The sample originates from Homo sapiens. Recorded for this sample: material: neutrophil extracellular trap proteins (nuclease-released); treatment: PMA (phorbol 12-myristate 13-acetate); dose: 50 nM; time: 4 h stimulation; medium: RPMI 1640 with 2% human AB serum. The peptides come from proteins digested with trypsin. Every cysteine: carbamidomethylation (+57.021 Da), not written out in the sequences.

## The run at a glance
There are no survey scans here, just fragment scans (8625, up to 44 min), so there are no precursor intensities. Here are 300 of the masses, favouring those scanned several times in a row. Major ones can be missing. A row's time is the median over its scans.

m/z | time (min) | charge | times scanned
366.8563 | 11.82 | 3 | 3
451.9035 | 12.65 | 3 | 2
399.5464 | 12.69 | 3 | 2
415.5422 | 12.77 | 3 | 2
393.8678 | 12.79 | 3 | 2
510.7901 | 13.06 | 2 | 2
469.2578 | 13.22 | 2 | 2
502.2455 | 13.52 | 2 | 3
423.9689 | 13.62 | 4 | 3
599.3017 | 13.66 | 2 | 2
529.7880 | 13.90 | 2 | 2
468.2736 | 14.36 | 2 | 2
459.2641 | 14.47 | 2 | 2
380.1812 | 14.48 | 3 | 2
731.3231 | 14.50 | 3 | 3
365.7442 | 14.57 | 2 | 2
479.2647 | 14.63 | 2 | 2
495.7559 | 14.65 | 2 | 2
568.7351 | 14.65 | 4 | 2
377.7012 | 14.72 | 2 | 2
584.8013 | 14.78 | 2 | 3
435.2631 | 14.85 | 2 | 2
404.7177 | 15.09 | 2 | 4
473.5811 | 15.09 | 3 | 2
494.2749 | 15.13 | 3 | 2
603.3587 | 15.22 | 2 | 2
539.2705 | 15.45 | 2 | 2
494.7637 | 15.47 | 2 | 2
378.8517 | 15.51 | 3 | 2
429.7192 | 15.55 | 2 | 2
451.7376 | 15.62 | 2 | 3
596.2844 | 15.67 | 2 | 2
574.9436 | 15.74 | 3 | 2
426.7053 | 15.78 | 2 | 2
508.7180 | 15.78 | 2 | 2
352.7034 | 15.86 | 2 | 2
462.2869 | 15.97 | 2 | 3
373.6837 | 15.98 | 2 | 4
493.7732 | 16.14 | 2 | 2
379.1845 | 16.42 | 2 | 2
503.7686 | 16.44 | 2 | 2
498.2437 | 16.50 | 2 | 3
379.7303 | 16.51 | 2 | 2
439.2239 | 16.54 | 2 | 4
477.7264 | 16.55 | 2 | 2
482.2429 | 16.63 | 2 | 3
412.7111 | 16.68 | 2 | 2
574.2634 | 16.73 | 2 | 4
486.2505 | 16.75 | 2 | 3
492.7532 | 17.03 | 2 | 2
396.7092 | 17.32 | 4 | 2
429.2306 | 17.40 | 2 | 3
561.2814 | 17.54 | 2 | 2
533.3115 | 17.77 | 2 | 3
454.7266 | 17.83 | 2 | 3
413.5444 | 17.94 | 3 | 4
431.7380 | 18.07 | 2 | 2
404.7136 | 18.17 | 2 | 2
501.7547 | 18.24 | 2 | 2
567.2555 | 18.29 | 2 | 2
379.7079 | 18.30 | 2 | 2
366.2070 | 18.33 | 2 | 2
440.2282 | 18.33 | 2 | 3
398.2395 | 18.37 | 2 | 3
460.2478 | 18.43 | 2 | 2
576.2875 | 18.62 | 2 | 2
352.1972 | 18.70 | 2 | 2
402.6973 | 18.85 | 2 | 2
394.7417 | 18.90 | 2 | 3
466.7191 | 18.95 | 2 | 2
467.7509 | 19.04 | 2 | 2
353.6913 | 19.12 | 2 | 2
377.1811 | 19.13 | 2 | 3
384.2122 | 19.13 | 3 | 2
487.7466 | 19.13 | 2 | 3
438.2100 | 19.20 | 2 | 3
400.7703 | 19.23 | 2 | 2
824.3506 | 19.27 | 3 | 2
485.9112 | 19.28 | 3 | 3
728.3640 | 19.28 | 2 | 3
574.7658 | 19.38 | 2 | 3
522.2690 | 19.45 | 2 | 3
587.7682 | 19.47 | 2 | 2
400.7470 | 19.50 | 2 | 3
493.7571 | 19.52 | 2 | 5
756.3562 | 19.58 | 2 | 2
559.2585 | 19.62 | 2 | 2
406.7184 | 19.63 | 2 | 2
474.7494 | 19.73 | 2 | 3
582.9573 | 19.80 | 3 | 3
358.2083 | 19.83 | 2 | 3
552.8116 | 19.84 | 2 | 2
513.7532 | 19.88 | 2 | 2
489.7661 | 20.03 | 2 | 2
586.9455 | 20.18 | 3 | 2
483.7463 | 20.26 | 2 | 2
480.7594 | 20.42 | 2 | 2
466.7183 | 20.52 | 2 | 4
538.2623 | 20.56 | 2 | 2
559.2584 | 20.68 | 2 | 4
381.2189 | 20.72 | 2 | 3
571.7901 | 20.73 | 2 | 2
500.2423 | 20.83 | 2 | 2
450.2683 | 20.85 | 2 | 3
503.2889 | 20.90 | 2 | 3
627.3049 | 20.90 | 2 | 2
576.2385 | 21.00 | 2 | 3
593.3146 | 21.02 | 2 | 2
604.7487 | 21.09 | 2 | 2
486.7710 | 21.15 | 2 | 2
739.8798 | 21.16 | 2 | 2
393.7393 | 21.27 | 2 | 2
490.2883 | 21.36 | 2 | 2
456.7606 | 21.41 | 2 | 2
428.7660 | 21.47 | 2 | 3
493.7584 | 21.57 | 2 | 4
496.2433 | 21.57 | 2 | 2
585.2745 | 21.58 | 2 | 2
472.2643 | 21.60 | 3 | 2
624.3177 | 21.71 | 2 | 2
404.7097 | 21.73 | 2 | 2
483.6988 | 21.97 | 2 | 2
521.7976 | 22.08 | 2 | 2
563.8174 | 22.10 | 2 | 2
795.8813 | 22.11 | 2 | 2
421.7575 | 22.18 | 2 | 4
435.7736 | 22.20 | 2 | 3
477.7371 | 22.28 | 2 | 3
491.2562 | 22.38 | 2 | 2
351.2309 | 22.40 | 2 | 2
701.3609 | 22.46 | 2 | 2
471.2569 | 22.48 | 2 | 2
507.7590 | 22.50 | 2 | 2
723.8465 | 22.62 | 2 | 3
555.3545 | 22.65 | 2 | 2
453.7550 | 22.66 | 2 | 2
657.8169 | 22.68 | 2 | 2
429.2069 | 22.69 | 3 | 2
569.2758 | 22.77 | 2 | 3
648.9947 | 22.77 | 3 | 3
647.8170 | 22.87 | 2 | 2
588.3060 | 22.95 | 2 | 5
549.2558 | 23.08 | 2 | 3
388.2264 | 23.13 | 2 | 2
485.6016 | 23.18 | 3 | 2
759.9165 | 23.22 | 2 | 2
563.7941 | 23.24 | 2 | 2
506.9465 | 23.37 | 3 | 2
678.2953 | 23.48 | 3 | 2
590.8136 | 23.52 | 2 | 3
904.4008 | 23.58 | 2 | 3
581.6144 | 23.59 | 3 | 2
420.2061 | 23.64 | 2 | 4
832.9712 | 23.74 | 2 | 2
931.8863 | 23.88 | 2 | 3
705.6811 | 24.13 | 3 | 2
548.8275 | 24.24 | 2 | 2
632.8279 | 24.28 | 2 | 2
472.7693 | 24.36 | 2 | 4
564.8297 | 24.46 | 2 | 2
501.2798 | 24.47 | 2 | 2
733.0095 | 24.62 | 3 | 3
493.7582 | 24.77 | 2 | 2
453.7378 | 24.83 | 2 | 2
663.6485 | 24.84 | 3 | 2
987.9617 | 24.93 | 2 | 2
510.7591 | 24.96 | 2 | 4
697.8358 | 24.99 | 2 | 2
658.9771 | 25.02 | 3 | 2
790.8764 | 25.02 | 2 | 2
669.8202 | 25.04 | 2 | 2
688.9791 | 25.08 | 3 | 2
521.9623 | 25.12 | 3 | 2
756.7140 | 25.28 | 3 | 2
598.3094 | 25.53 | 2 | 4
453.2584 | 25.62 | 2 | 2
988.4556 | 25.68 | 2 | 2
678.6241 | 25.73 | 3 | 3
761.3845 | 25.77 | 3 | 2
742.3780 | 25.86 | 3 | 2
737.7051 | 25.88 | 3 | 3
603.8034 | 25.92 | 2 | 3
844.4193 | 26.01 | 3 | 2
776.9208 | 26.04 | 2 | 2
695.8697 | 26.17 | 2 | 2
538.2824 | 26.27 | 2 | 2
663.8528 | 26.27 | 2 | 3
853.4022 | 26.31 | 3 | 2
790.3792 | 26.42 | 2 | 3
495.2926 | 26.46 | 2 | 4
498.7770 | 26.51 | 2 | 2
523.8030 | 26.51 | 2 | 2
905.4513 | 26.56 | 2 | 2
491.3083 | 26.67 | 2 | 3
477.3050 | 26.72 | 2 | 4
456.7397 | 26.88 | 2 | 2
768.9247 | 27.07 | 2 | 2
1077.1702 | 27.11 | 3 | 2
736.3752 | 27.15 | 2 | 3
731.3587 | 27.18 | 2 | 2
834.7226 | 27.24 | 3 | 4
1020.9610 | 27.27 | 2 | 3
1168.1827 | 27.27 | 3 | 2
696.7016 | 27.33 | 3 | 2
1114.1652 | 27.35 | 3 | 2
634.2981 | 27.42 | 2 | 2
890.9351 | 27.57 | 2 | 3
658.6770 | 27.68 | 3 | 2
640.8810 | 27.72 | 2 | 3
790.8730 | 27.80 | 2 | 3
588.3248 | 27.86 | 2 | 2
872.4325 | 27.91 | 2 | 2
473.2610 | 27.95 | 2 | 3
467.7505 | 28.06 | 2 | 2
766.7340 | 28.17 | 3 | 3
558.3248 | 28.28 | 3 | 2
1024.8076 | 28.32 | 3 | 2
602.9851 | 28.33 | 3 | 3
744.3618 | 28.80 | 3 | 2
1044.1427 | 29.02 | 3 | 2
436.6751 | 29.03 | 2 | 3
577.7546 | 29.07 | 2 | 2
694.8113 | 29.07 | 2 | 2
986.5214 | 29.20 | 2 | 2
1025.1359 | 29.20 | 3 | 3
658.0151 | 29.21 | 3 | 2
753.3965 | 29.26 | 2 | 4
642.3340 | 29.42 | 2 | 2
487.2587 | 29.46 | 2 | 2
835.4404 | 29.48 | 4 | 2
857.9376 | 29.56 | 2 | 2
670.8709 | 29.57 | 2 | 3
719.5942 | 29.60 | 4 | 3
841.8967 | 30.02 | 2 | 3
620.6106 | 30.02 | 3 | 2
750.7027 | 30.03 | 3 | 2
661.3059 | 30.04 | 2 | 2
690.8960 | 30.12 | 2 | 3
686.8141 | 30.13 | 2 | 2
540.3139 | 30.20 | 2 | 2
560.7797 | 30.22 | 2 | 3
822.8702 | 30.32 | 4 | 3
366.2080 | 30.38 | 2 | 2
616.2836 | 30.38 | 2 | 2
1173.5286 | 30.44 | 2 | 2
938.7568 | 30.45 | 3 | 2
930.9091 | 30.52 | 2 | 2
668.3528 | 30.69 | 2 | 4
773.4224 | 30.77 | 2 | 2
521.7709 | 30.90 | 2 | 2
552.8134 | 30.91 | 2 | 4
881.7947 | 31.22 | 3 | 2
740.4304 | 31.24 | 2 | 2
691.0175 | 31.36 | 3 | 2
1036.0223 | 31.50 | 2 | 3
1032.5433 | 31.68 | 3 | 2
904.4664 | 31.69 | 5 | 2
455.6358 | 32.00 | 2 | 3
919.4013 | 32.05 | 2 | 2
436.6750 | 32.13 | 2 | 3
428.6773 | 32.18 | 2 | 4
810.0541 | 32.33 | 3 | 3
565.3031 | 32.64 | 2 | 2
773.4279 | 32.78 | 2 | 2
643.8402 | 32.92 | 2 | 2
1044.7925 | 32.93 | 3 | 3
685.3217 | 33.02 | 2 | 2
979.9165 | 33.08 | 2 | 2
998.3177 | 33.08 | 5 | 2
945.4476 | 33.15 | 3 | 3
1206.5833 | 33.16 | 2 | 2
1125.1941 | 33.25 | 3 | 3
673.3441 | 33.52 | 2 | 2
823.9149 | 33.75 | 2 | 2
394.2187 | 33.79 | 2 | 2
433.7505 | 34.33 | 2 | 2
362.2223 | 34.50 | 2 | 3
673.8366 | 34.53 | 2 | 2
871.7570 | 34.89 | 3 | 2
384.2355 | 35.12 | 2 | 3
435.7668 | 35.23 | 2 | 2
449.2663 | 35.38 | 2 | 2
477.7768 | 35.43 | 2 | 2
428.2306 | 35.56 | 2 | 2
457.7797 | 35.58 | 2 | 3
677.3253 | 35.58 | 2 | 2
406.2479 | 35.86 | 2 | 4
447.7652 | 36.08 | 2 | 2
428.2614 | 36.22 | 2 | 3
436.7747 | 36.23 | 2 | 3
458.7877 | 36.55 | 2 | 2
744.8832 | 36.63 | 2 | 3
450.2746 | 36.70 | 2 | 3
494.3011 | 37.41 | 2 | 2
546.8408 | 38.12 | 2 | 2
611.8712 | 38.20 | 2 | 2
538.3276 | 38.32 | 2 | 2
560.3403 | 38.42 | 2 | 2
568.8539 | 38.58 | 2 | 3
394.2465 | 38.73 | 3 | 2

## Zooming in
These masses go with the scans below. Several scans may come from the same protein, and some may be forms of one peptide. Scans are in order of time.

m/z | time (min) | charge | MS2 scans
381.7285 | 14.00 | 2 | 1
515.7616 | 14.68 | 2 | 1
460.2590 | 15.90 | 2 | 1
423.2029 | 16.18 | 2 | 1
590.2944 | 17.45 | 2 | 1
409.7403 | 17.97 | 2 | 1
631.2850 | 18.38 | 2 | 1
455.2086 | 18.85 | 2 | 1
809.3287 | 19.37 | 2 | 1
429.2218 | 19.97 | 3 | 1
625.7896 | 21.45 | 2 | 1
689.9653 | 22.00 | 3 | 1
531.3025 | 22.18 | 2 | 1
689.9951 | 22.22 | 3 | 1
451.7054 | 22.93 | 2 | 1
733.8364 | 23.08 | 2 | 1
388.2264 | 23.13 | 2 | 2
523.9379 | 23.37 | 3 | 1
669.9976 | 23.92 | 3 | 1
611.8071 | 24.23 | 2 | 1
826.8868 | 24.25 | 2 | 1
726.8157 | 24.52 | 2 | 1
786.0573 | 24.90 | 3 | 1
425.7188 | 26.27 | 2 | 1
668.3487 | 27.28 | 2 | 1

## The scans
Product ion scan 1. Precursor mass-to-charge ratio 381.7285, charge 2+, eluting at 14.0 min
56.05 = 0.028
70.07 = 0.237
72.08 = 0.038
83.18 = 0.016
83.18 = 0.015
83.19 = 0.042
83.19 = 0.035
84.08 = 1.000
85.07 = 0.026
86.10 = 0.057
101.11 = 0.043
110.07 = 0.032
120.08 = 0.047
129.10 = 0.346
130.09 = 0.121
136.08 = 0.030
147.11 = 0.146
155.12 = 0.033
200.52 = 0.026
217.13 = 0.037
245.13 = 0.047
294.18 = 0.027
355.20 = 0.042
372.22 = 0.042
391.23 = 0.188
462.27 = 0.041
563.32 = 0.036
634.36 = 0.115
ID: KATAPFK - confident, 99%
Annotated peaks:
70.07,immonium P
84.08,immonium K-NH3
101.11,a1
120.08,immonium F
129.10,y1-H2O
130.09,y1-NH3
147.11,y1
294.18,y2
355.20,b4-NH3
372.22,b4
391.23,y3
462.27,y4
563.32,y5
634.36,y6

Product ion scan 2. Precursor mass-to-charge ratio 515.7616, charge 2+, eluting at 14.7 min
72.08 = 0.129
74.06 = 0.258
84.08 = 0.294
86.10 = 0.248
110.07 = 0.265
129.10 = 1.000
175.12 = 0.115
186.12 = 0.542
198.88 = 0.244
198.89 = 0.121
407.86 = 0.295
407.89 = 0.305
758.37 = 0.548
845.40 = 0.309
ID: GKSPEDLER - fairly confident, 85%
Annotated peaks:
84.08,immonium K-NH3
86.10,immonium L/I
175.12,y1
186.12,b2
758.37,y6
845.40,y7

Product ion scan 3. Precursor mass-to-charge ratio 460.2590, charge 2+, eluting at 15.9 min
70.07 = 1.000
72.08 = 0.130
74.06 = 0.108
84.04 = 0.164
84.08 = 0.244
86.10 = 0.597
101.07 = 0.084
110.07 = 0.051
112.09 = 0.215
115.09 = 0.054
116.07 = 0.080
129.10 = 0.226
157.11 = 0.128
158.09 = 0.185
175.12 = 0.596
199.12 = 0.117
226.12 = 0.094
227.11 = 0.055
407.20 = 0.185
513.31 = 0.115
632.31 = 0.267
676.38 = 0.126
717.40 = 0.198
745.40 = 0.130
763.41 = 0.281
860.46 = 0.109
ID: RSYPQLR - confident, 99%
Annotated peaks:
70.07,immonium P
84.04,immonium Q-NH3
86.10,immonium L/I
101.07,immonium Q
112.09,immonium R-NH3
157.11,y1-H2O
158.09,y1-NH3
175.12,y1
226.12,PQ internal
227.11,b2-NH3
407.20,b3
513.31,y4
632.31,b5
676.38,y5
717.40,a6
745.40,b6
763.41,y6

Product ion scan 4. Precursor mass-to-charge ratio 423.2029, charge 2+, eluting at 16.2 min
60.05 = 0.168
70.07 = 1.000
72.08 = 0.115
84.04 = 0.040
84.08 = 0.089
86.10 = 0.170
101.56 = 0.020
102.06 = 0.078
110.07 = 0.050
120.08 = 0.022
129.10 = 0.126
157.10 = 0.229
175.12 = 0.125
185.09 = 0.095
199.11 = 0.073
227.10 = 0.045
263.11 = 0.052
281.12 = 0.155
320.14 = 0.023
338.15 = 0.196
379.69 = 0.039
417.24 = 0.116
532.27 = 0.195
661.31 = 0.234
ID: SPEDLER - confident, 98%
Annotated peaks:
60.05,a1
70.07,immonium P
84.04,immonium E-H2O
86.10,immonium L/I
102.06,immonium E
157.10,a2
175.12,y1
185.09,b2
199.11,PE-CO internal
227.10,PE internal
379.69,y6++
417.24,y3
532.27,y4
661.31,y5

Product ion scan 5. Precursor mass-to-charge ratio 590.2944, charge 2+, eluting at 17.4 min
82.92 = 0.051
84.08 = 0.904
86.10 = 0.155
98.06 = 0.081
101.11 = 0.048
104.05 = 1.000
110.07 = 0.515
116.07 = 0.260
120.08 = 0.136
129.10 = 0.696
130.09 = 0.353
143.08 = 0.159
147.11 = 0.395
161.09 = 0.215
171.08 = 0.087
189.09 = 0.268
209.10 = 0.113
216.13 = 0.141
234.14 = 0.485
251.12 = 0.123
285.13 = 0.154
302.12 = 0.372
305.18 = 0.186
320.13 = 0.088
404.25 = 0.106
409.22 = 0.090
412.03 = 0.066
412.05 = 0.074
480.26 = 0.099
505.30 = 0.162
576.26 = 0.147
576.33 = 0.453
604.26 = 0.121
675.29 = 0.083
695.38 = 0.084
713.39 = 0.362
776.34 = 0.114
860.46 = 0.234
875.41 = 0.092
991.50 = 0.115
ID: STMFHATVASK - confident, 99%
Annotated peaks:
84.08,immonium K-NH3
101.11,immonium K
104.05,immonium M
110.07,immonium H
120.08,immonium F
129.10,y1-H2O
130.09,y1-NH3
147.11,y1
161.09,a2
171.08,b2-H2O
189.09,b2
209.10,HA internal
216.13,y2-H2O
234.14,y2
285.13,FH internal
302.12,b3-H2O
305.18,y3
320.13,b3
404.25,y4
409.22,HATV internal
505.30,y5
576.26,a5
576.33,y6
604.26,b5
675.29,b6
695.38,y7-H2O
713.39,y7
776.34,b7
860.46,y8
875.41,b8
991.50,y9

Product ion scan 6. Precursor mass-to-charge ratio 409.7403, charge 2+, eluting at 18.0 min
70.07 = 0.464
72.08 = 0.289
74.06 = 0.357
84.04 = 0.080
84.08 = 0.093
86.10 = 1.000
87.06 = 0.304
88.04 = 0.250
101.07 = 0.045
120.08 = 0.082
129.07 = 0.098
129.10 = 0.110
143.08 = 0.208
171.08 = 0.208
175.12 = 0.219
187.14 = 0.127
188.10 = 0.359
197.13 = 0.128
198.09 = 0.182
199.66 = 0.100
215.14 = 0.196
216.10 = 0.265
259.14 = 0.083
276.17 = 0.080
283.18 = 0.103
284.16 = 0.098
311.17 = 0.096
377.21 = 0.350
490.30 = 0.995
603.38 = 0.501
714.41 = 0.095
ID: NTILTTR - confident, 99%
Annotated peaks:
74.06,immonium T
86.10,immonium L/I
87.06,a1
175.12,y1
187.14,TI-CO internal
188.10,a2
197.13,TI-H2O internal
198.09,b2-H2O
215.14,TI internal
216.10,b2
259.14,y2-NH3
276.17,y2
311.17,b3-H2O
377.21,y3
490.30,y4
603.38,y5

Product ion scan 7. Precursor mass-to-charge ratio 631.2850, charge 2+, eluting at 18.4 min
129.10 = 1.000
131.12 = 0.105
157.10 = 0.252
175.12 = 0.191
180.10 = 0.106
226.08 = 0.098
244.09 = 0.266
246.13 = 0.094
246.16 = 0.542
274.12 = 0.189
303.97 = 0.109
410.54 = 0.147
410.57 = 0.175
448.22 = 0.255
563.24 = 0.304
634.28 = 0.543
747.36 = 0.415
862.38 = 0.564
ID: GVNEDLADSDAR - confident, 99%
Annotated peaks:
129.10,a2
157.10,b2
175.12,y1
226.08,NE-H2O internal
244.09,NE internal
246.16,y2
448.22,y4
563.24,y5
634.28,y6
747.36,y7
862.38,y8

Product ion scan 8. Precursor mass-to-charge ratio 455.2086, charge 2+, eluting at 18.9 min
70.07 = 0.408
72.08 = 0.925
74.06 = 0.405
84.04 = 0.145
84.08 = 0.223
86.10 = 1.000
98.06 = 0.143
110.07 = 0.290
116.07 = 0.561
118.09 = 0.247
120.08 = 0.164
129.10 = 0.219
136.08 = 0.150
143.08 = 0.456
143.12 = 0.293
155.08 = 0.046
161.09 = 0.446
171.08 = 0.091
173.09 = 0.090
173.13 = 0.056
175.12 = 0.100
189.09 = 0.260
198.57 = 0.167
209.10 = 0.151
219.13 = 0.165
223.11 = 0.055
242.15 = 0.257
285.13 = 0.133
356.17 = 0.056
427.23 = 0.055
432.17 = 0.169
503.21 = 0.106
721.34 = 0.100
ID: STM[Oxidation]FHATV - tentative, 60%
Annotated peaks:
72.08,immonium V
74.06,immonium T
110.07,immonium H
118.09,y1
120.08,immonium F
161.09,a2
171.08,b2-H2O
189.09,b2
219.13,y2
356.17,FHA internal
427.23,y4
432.17,M[Oxidation]FH internal
503.21,M[Oxidation]FHA internal
721.34,y6

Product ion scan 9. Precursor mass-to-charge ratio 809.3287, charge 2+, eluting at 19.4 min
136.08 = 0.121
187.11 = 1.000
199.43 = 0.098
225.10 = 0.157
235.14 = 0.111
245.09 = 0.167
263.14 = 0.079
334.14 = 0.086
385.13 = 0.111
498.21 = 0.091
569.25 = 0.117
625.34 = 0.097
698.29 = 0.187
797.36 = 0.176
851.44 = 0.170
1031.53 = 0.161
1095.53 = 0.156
ID: SHCIAEVENDEM[Oxidation]PA - confident, 99%
Annotated peaks:
187.11,y2
225.10,b2
245.09,M[Oxidation]P internal
334.14,y3
385.13,b3
498.21,b4
569.25,b5
698.29,b6
797.36,b7

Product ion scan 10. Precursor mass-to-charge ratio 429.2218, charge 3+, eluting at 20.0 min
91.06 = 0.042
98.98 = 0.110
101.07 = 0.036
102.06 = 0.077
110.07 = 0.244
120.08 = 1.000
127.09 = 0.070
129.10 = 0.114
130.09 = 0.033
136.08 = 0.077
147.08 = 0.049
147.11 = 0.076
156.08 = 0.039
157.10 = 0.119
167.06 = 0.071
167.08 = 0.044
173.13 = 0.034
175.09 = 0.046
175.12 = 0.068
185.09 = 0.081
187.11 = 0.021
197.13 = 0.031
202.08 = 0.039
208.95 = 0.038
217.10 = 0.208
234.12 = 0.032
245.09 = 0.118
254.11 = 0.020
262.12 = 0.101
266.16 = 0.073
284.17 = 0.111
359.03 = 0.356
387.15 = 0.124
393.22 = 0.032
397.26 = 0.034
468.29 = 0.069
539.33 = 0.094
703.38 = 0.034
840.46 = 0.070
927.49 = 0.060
ID: FNPSSDVAALHK - confident, 99%
Annotated peaks:
110.07,immonium H
120.08,immonium F
129.10,y1-H2O
130.09,y1-NH3
147.11,y1
157.10,PS-CO internal
167.08,PS-H2O internal
185.09,PS internal
234.12,a2
245.09,b2-NH3
262.12,b2
266.16,y2-H2O
284.17,y2
387.15,PSSD internal
393.22,AALH internal
397.26,y3
468.29,y4
539.33,y5
840.46,y8
927.49,y9

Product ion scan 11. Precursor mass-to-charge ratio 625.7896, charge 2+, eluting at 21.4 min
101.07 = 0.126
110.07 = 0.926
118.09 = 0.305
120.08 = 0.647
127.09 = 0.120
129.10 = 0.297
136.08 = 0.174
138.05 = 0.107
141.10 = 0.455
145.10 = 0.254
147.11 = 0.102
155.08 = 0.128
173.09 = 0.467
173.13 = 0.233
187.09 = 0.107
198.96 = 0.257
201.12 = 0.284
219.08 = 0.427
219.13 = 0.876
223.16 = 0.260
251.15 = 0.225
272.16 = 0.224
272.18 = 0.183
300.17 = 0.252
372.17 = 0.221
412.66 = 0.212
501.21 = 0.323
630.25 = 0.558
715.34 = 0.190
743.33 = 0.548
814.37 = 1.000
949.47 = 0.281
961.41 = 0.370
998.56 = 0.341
ID: FSHEEIAM[Oxidation]ATV - confident, 99%
Annotated peaks:
110.07,immonium H
118.09,y1
120.08,immonium F
145.10,AT-CO internal
155.08,AT-H2O internal
173.09,AT internal
201.12,y2-H2O
219.08,AM[Oxidation] internal
219.13,y2
272.16,y3-H2O
372.17,b3
501.21,b4
630.25,b5
715.34,a6
743.33,b6
814.37,b7
961.41,b8

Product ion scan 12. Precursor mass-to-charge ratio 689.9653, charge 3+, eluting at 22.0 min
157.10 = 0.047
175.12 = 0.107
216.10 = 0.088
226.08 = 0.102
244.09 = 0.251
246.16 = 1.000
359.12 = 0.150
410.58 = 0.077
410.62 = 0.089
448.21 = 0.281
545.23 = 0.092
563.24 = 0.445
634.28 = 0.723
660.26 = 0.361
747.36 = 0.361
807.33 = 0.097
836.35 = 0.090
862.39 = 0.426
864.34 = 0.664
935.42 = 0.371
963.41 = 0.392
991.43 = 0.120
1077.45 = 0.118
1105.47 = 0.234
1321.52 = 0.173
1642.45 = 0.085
Against scan 7, this peptide measures about 806.32 Da heavier. Shared peaks include scan 7's y1, y2, y4, y5, y6, y7 and y8. Shifted by that mass: scan 7's b2 to 963.41 (b9 here).
ID: GDRSEDFGVNEDLADSDAR - confident, 99%
Annotated peaks:
157.10,GV internal
175.12,y1
216.10,y4-NH3++
226.08,NE-H2O internal
244.09,NE internal
246.16,y2
359.12,NED internal
448.21,y4
545.23,b5
563.24,y5
634.28,y6
660.26,b6
747.36,y7
807.33,b7
836.35,a8
862.39,y8
864.34,b8
935.42,a9
963.41,b9
991.43,y9
1077.45,b10
1105.47,y10
1321.52,b12

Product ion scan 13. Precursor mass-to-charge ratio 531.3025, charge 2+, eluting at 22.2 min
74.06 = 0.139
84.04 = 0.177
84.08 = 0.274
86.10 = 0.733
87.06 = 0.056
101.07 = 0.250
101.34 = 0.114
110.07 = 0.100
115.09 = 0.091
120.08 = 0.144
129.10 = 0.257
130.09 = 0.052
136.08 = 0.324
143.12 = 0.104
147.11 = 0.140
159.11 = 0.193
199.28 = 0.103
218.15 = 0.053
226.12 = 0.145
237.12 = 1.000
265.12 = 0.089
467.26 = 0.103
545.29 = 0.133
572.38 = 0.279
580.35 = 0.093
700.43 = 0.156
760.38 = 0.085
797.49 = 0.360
ID: TYPQGLALAK - confident, 99%
Annotated peaks:
74.06,a1
84.04,immonium Q-NH3
84.08,immonium K-NH3
86.10,immonium L/I
101.07,immonium Q
129.10,y1-H2O
130.09,y1-NH3
136.08,immonium Y
147.11,y1
218.15,y2
226.12,PQ internal
237.12,a2
265.12,b2
467.26,PQGLA internal
572.38,y6
580.35,PQGLAL internal
700.43,y7
797.49,y8

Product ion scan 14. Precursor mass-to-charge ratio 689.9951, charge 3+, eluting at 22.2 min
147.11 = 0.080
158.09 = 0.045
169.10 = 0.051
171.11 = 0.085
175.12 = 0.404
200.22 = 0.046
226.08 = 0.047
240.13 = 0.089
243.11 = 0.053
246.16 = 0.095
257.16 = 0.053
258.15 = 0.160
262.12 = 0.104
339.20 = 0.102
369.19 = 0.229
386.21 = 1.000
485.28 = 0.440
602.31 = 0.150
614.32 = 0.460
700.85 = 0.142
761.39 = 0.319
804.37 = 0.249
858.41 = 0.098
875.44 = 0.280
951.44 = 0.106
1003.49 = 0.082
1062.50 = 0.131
ID: KEASSVSDFNQNFEVPNR - confident, 99%
Annotated peaks:
158.09,y1-NH3
175.12,y1
240.13,b2-H2O
243.11,NQ internal
258.15,b2
262.12,FN internal
369.19,y3-NH3
386.21,y3
485.28,y4
602.31,b6
614.32,y5
761.39,y6
804.37,b8
858.41,y7-NH3
875.44,y7
951.44,b9
1003.49,y8

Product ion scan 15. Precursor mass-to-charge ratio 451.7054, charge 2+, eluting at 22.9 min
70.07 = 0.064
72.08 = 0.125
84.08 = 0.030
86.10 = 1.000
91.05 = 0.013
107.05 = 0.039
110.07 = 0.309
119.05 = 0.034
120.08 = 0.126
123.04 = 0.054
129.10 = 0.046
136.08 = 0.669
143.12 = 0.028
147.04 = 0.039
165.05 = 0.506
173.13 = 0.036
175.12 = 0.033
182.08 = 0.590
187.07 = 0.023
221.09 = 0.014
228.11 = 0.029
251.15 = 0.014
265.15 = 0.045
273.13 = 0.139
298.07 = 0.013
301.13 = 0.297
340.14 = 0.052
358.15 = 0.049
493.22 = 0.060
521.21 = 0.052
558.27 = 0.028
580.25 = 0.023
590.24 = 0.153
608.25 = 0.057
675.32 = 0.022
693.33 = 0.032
ID: HYGYSLY - confident, 98%
Annotated peaks:
86.10,immonium L/I
110.07,immonium H
136.08,immonium Y
182.08,y1
221.09,YG internal
273.13,a2
301.13,b2
340.14,b3-H2O
358.15,b3
493.22,a4
521.21,b4
580.25,a5
590.24,b5-H2O
608.25,b5

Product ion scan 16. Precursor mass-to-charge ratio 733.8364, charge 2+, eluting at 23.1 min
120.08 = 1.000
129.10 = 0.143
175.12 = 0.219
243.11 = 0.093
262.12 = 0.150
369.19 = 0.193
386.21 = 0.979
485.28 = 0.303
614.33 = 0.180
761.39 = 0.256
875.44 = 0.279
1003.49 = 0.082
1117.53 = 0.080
Compared with scan 14, the neutral mass is about 601.31 Da lighter. The peaks in common include scan 14's y1, y3, y4, y5, y6, y7 and y8.
ID: SDFNQNFEVPNR - confident, 99%
Annotated peaks:
120.08,immonium F
175.12,y1
243.11,NQ internal
262.12,FN internal
369.19,y3-NH3
386.21,y3
485.28,y4
614.33,y5
761.39,y6
875.44,y7
1003.49,y8
1117.53,y9

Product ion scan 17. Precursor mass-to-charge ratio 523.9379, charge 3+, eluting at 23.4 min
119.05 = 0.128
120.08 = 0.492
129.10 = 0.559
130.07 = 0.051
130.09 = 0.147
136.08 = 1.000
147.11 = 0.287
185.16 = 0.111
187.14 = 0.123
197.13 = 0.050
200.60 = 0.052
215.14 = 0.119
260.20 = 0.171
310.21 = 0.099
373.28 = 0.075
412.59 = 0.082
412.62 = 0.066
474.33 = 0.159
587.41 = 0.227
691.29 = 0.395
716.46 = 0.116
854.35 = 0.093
ID: KSDTSGDYEITLLK - confident, 99%
Annotated peaks:
129.10,y1-H2O
130.09,y1-NH3
136.08,immonium Y
147.11,y1
187.14,y3++
197.13,IT-H2O internal
215.14,IT internal
260.20,y2
373.28,y3
474.33,y4
587.41,y5
691.29,b7
716.46,y6
854.35,b8

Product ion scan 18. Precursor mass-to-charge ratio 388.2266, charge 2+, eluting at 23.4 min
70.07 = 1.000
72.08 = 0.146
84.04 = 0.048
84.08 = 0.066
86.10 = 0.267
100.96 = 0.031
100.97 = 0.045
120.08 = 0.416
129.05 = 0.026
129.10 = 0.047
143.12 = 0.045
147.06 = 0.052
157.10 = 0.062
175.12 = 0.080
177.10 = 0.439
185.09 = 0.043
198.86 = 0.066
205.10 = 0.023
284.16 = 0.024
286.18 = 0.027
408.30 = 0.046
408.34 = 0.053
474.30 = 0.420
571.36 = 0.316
ID: GFPSVLR - leaning, 65%
Annotated peaks:
70.07,immonium P
72.08,immonium V
86.10,immonium L/I
120.08,immonium F
157.10,PS-CO internal
175.12,y1
177.10,a2
185.09,PS internal
205.10,b2
284.16,PSV internal
286.18,y5++
474.30,y4
571.36,y5

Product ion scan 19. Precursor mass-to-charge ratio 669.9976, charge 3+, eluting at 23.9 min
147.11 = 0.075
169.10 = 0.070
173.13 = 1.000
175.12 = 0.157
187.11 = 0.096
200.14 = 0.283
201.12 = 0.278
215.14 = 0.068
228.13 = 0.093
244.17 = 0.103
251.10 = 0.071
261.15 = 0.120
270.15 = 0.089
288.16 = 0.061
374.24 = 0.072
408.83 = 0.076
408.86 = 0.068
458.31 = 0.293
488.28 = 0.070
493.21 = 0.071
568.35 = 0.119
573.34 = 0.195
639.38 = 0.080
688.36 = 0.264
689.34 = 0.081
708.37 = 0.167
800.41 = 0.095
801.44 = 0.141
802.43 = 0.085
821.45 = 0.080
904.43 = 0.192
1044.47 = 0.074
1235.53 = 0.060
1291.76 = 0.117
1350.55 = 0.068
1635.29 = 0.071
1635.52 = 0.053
ID: SLSAGGRDEGNYLDDALVR - fairly confident, 90%
Annotated peaks:
173.13,a2
175.12,y1
201.12,b2
270.15,b3-H2O
288.16,b3
458.31,y4
573.34,y5
688.36,y6
801.44,y7
904.43,y17++
1044.47,b11

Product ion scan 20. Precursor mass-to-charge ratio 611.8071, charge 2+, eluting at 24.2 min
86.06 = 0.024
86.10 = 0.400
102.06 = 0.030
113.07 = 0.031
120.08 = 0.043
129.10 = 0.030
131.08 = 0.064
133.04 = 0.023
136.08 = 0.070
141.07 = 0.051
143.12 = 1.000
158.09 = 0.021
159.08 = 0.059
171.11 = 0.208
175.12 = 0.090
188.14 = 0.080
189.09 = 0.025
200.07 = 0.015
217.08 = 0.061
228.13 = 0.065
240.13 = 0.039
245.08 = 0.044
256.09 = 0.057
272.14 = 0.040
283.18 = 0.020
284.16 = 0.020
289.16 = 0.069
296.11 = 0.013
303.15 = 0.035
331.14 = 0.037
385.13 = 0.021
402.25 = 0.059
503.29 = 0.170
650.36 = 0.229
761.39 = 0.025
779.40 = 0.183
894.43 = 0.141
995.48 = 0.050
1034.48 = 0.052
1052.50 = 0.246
ID: GIGTDEFTLNR - confident, 99%
Annotated peaks:
86.10,immonium L/I
102.06,immonium E
120.08,immonium F
131.08,GT-CO internal
141.07,GT-H2O internal
143.12,a2
158.09,y1-NH3
159.08,GT internal
171.11,b2
175.12,y1
189.09,TD-CO internal
217.08,TD internal
228.13,b3
245.08,DE internal
272.14,y2-NH3
289.16,y2
402.25,y3
503.29,y4
650.36,y5
761.39,y6-H2O
779.40,y6
894.43,y7
995.48,y8
1034.48,y9-H2O
1052.50,y9

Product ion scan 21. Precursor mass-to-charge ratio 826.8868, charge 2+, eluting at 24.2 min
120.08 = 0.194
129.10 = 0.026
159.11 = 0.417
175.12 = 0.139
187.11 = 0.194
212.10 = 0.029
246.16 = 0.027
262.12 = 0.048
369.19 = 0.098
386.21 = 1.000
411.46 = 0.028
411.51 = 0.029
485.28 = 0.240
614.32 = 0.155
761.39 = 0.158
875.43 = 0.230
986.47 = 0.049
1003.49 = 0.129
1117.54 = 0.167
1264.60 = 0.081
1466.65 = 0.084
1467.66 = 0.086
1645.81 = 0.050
Compared with scan 16, this peptide measures about 186.10 Da heavier. Shared peaks include that scan's y1, y3, y4, y5, y6, y7, y8 and y9.
ID: SVSDFNQNFEVPNR - confident, 99%
Annotated peaks:
120.08,immonium F
159.11,a2
175.12,y1
187.11,b2
212.10,PN internal
262.12,FN internal
369.19,y3-NH3
386.21,y3
485.28,y4
614.32,y5
761.39,y6
875.43,y7
986.47,y8-NH3
1003.49,y8
1117.54,y9
1264.60,y10
1466.65,y12
1467.66,y12 iso1

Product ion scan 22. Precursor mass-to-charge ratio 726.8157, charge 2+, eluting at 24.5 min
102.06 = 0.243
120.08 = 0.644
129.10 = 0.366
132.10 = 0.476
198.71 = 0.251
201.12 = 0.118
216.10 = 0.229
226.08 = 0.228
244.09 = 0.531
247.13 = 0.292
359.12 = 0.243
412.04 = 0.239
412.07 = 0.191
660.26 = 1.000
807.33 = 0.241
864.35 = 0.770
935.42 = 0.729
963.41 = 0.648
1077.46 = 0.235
Against scan 12, the neutral mass is about 615.26 Da lighter. Recurring here: that scan's b6, b7, b8, b9 and b10. Shifted by that mass: that scan's y7 to 132.10 (y1 here), y8 to 247.13 (y2 here).
ID: GDRSEDFGVNEDL - confident, 99%
Annotated peaks:
102.06,immonium E
120.08,immonium F
132.10,y1
216.10,NE-CO internal
226.08,NE-H2O internal
244.09,NE internal
247.13,y2
359.12,NED internal
660.26,b6
807.33,b7
864.35,b8
935.42,a9
963.41,b9
1077.46,b10

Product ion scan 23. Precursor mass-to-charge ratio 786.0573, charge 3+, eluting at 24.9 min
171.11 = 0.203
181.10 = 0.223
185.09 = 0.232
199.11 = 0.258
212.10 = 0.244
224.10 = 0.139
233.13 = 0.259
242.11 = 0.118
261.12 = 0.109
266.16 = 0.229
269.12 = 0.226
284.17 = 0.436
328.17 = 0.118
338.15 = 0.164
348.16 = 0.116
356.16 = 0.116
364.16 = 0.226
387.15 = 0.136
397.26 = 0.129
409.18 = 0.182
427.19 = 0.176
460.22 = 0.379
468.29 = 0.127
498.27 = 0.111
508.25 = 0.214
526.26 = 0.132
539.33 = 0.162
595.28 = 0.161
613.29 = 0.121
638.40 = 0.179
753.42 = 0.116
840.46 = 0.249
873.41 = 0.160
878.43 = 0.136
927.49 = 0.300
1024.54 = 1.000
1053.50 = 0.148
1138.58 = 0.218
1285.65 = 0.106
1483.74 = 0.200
Relative to scan 10, this peptide measures about 1070.51 Da heavier. Shared peaks include scan 10's y2, y3, y4, y5, y8 and y9.
ID: GGPGSAVSPYPTFNPSSDVAALHK - confident, 99%
Annotated peaks:
171.11,AV internal
181.10,PT-H2O internal
185.09,SP internal
199.11,PT internal
212.10,b3
224.10,PGS-H2O internal
233.13,PY-CO internal
242.11,PGS internal
261.12,PY internal
266.16,y2-H2O
269.12,b4
284.17,y2
338.15,b5-H2O
348.16,SPY internal
356.16,b5
387.15,PSSD internal
397.26,y3
409.18,b6-H2O
427.19,b6
460.22,PTFN internal
468.29,y4
498.27,a7
508.25,b7-H2O
526.26,b7
539.33,y5
595.28,b8-H2O
613.29,b8
638.40,y6
753.42,y7
840.46,y8
873.41,b10
927.49,y9
1024.54,y10
1053.50,b12-H2O
1138.58,y11
1285.65,y12
1483.74,y14

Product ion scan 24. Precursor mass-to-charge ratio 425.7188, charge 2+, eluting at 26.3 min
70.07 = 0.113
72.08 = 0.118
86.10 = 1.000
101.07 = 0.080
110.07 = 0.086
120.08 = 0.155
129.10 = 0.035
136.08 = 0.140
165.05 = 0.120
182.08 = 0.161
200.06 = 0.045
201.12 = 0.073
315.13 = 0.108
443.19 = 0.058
ID: QDAQILY - fairly confident, 90%
Annotated peaks:
86.10,immonium L/I
101.07,a1
136.08,immonium Y
182.08,y1
315.13,b3
443.19,b4

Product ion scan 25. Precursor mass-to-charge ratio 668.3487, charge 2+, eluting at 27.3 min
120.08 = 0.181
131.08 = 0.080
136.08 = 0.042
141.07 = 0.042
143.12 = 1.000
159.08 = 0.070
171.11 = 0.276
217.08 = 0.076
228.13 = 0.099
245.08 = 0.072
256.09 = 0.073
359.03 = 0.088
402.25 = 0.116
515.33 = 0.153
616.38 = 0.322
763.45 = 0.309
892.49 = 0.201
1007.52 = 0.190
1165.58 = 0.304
Against scan 20, the neutral mass is about 113.08 Da heavier. Recurring here: that scan's b2 and b3. Shifted by that mass: scan 20's y2 to 402.25 (y3 here), y3 to 515.33 (y4 here), y4 to 616.38 (y5 here), y5 to 763.45 (y6 here), y6 to 892.49 (y7 here).
ID: GIGTDEFTLNRI - confident, 99%
Annotated peaks:
120.08,immonium F
131.08,GT-CO internal
141.07,GT-H2O internal
143.12,a2
159.08,GT internal
171.11,b2
217.08,TD internal
228.13,b3
245.08,DE internal
402.25,y3
515.33,y4
616.38,y5
763.45,y6
892.49,y7
1007.52,y8
1165.58,y10

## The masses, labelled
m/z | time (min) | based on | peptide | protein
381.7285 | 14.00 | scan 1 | KATAPFK | MNDA
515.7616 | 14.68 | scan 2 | GKSPEDLER | GPI
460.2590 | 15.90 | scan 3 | RSYPQLR | ANXA1
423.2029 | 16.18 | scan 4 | SPEDLER | GPI (or a close relative)
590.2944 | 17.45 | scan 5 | STMFHATVASK | MNDA
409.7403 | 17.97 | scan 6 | NTILTTR | ANXA1
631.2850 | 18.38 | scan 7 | GVNEDLADSDAR | ANXA1
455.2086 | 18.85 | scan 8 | STM[Oxidation]FHATV (uncertain) | MNDA, if the peptide is right
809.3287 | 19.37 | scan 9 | SHCIAEVENDEM[Oxidation]PA | ALB
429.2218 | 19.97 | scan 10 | FNPSSDVAALHK | ANXA1
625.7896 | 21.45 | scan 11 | FSHEEIAM[Oxidation]ATV | ALDOA
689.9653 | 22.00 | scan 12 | GDRSEDFGVNEDLADSDAR | ANXA1
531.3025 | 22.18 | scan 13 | TYPQGLALAK | RAC2
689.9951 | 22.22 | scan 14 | KEASSVSDFNQNFEVPNR | MNDA
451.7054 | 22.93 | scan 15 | HYGYSLY | ANXA3
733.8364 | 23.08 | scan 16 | SDFNQNFEVPNR | MNDA
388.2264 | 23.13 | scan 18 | GFPSVLR (uncertain) | IGHM (or a close relative), if the peptide is right
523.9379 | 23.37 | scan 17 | KSDTSGDYEITLLK | ANXA3
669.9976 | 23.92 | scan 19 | SLSAGGRDEGNYLDDALVR | ANXA4
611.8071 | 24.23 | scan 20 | GIGTDEFTLNR | ANXA3
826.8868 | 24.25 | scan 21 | SVSDFNQNFEVPNR | MNDA
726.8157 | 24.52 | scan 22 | GDRSEDFGVNEDL | ANXA1
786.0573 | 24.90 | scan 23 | GGPGSAVSPYPTFNPSSDVAALHK | ANXA1
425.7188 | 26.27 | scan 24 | QDAQILY | ANXA3
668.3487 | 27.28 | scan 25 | GIGTDEFTLNRI | ANXA3

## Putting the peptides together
- Scans 1, 5, 14, 16 and 21: 5 peptides of Myeloid cell nuclear differentiation antigen (MNDA, P41218). These scans cover residues 218-224, 233-243 and 281-298 of its 407 residues. Scan 8 may belong here too.
- Scans 2 and 4: 2 peptides of Glucose-6-phosphate isomerase (GPI, P06744). These scans cover residues 453-461 of its 558 residues. 1 of the peptides could also come from a close relative.
- Scans 3, 6, 7, 10, 12, 22 and 23: 7 peptides of Annexin A1 (ANXA1, P04083). These scans cover residues 30-53, 186-204 and 222-234 of its 346 residues.
- Scans 15, 17, 20, 24 and 25: 5 peptides of Annexin A3 (ANXA3, P12429). These scans cover residues 177-183, 264-275, 294-300 and 304-317 of its 323 residues.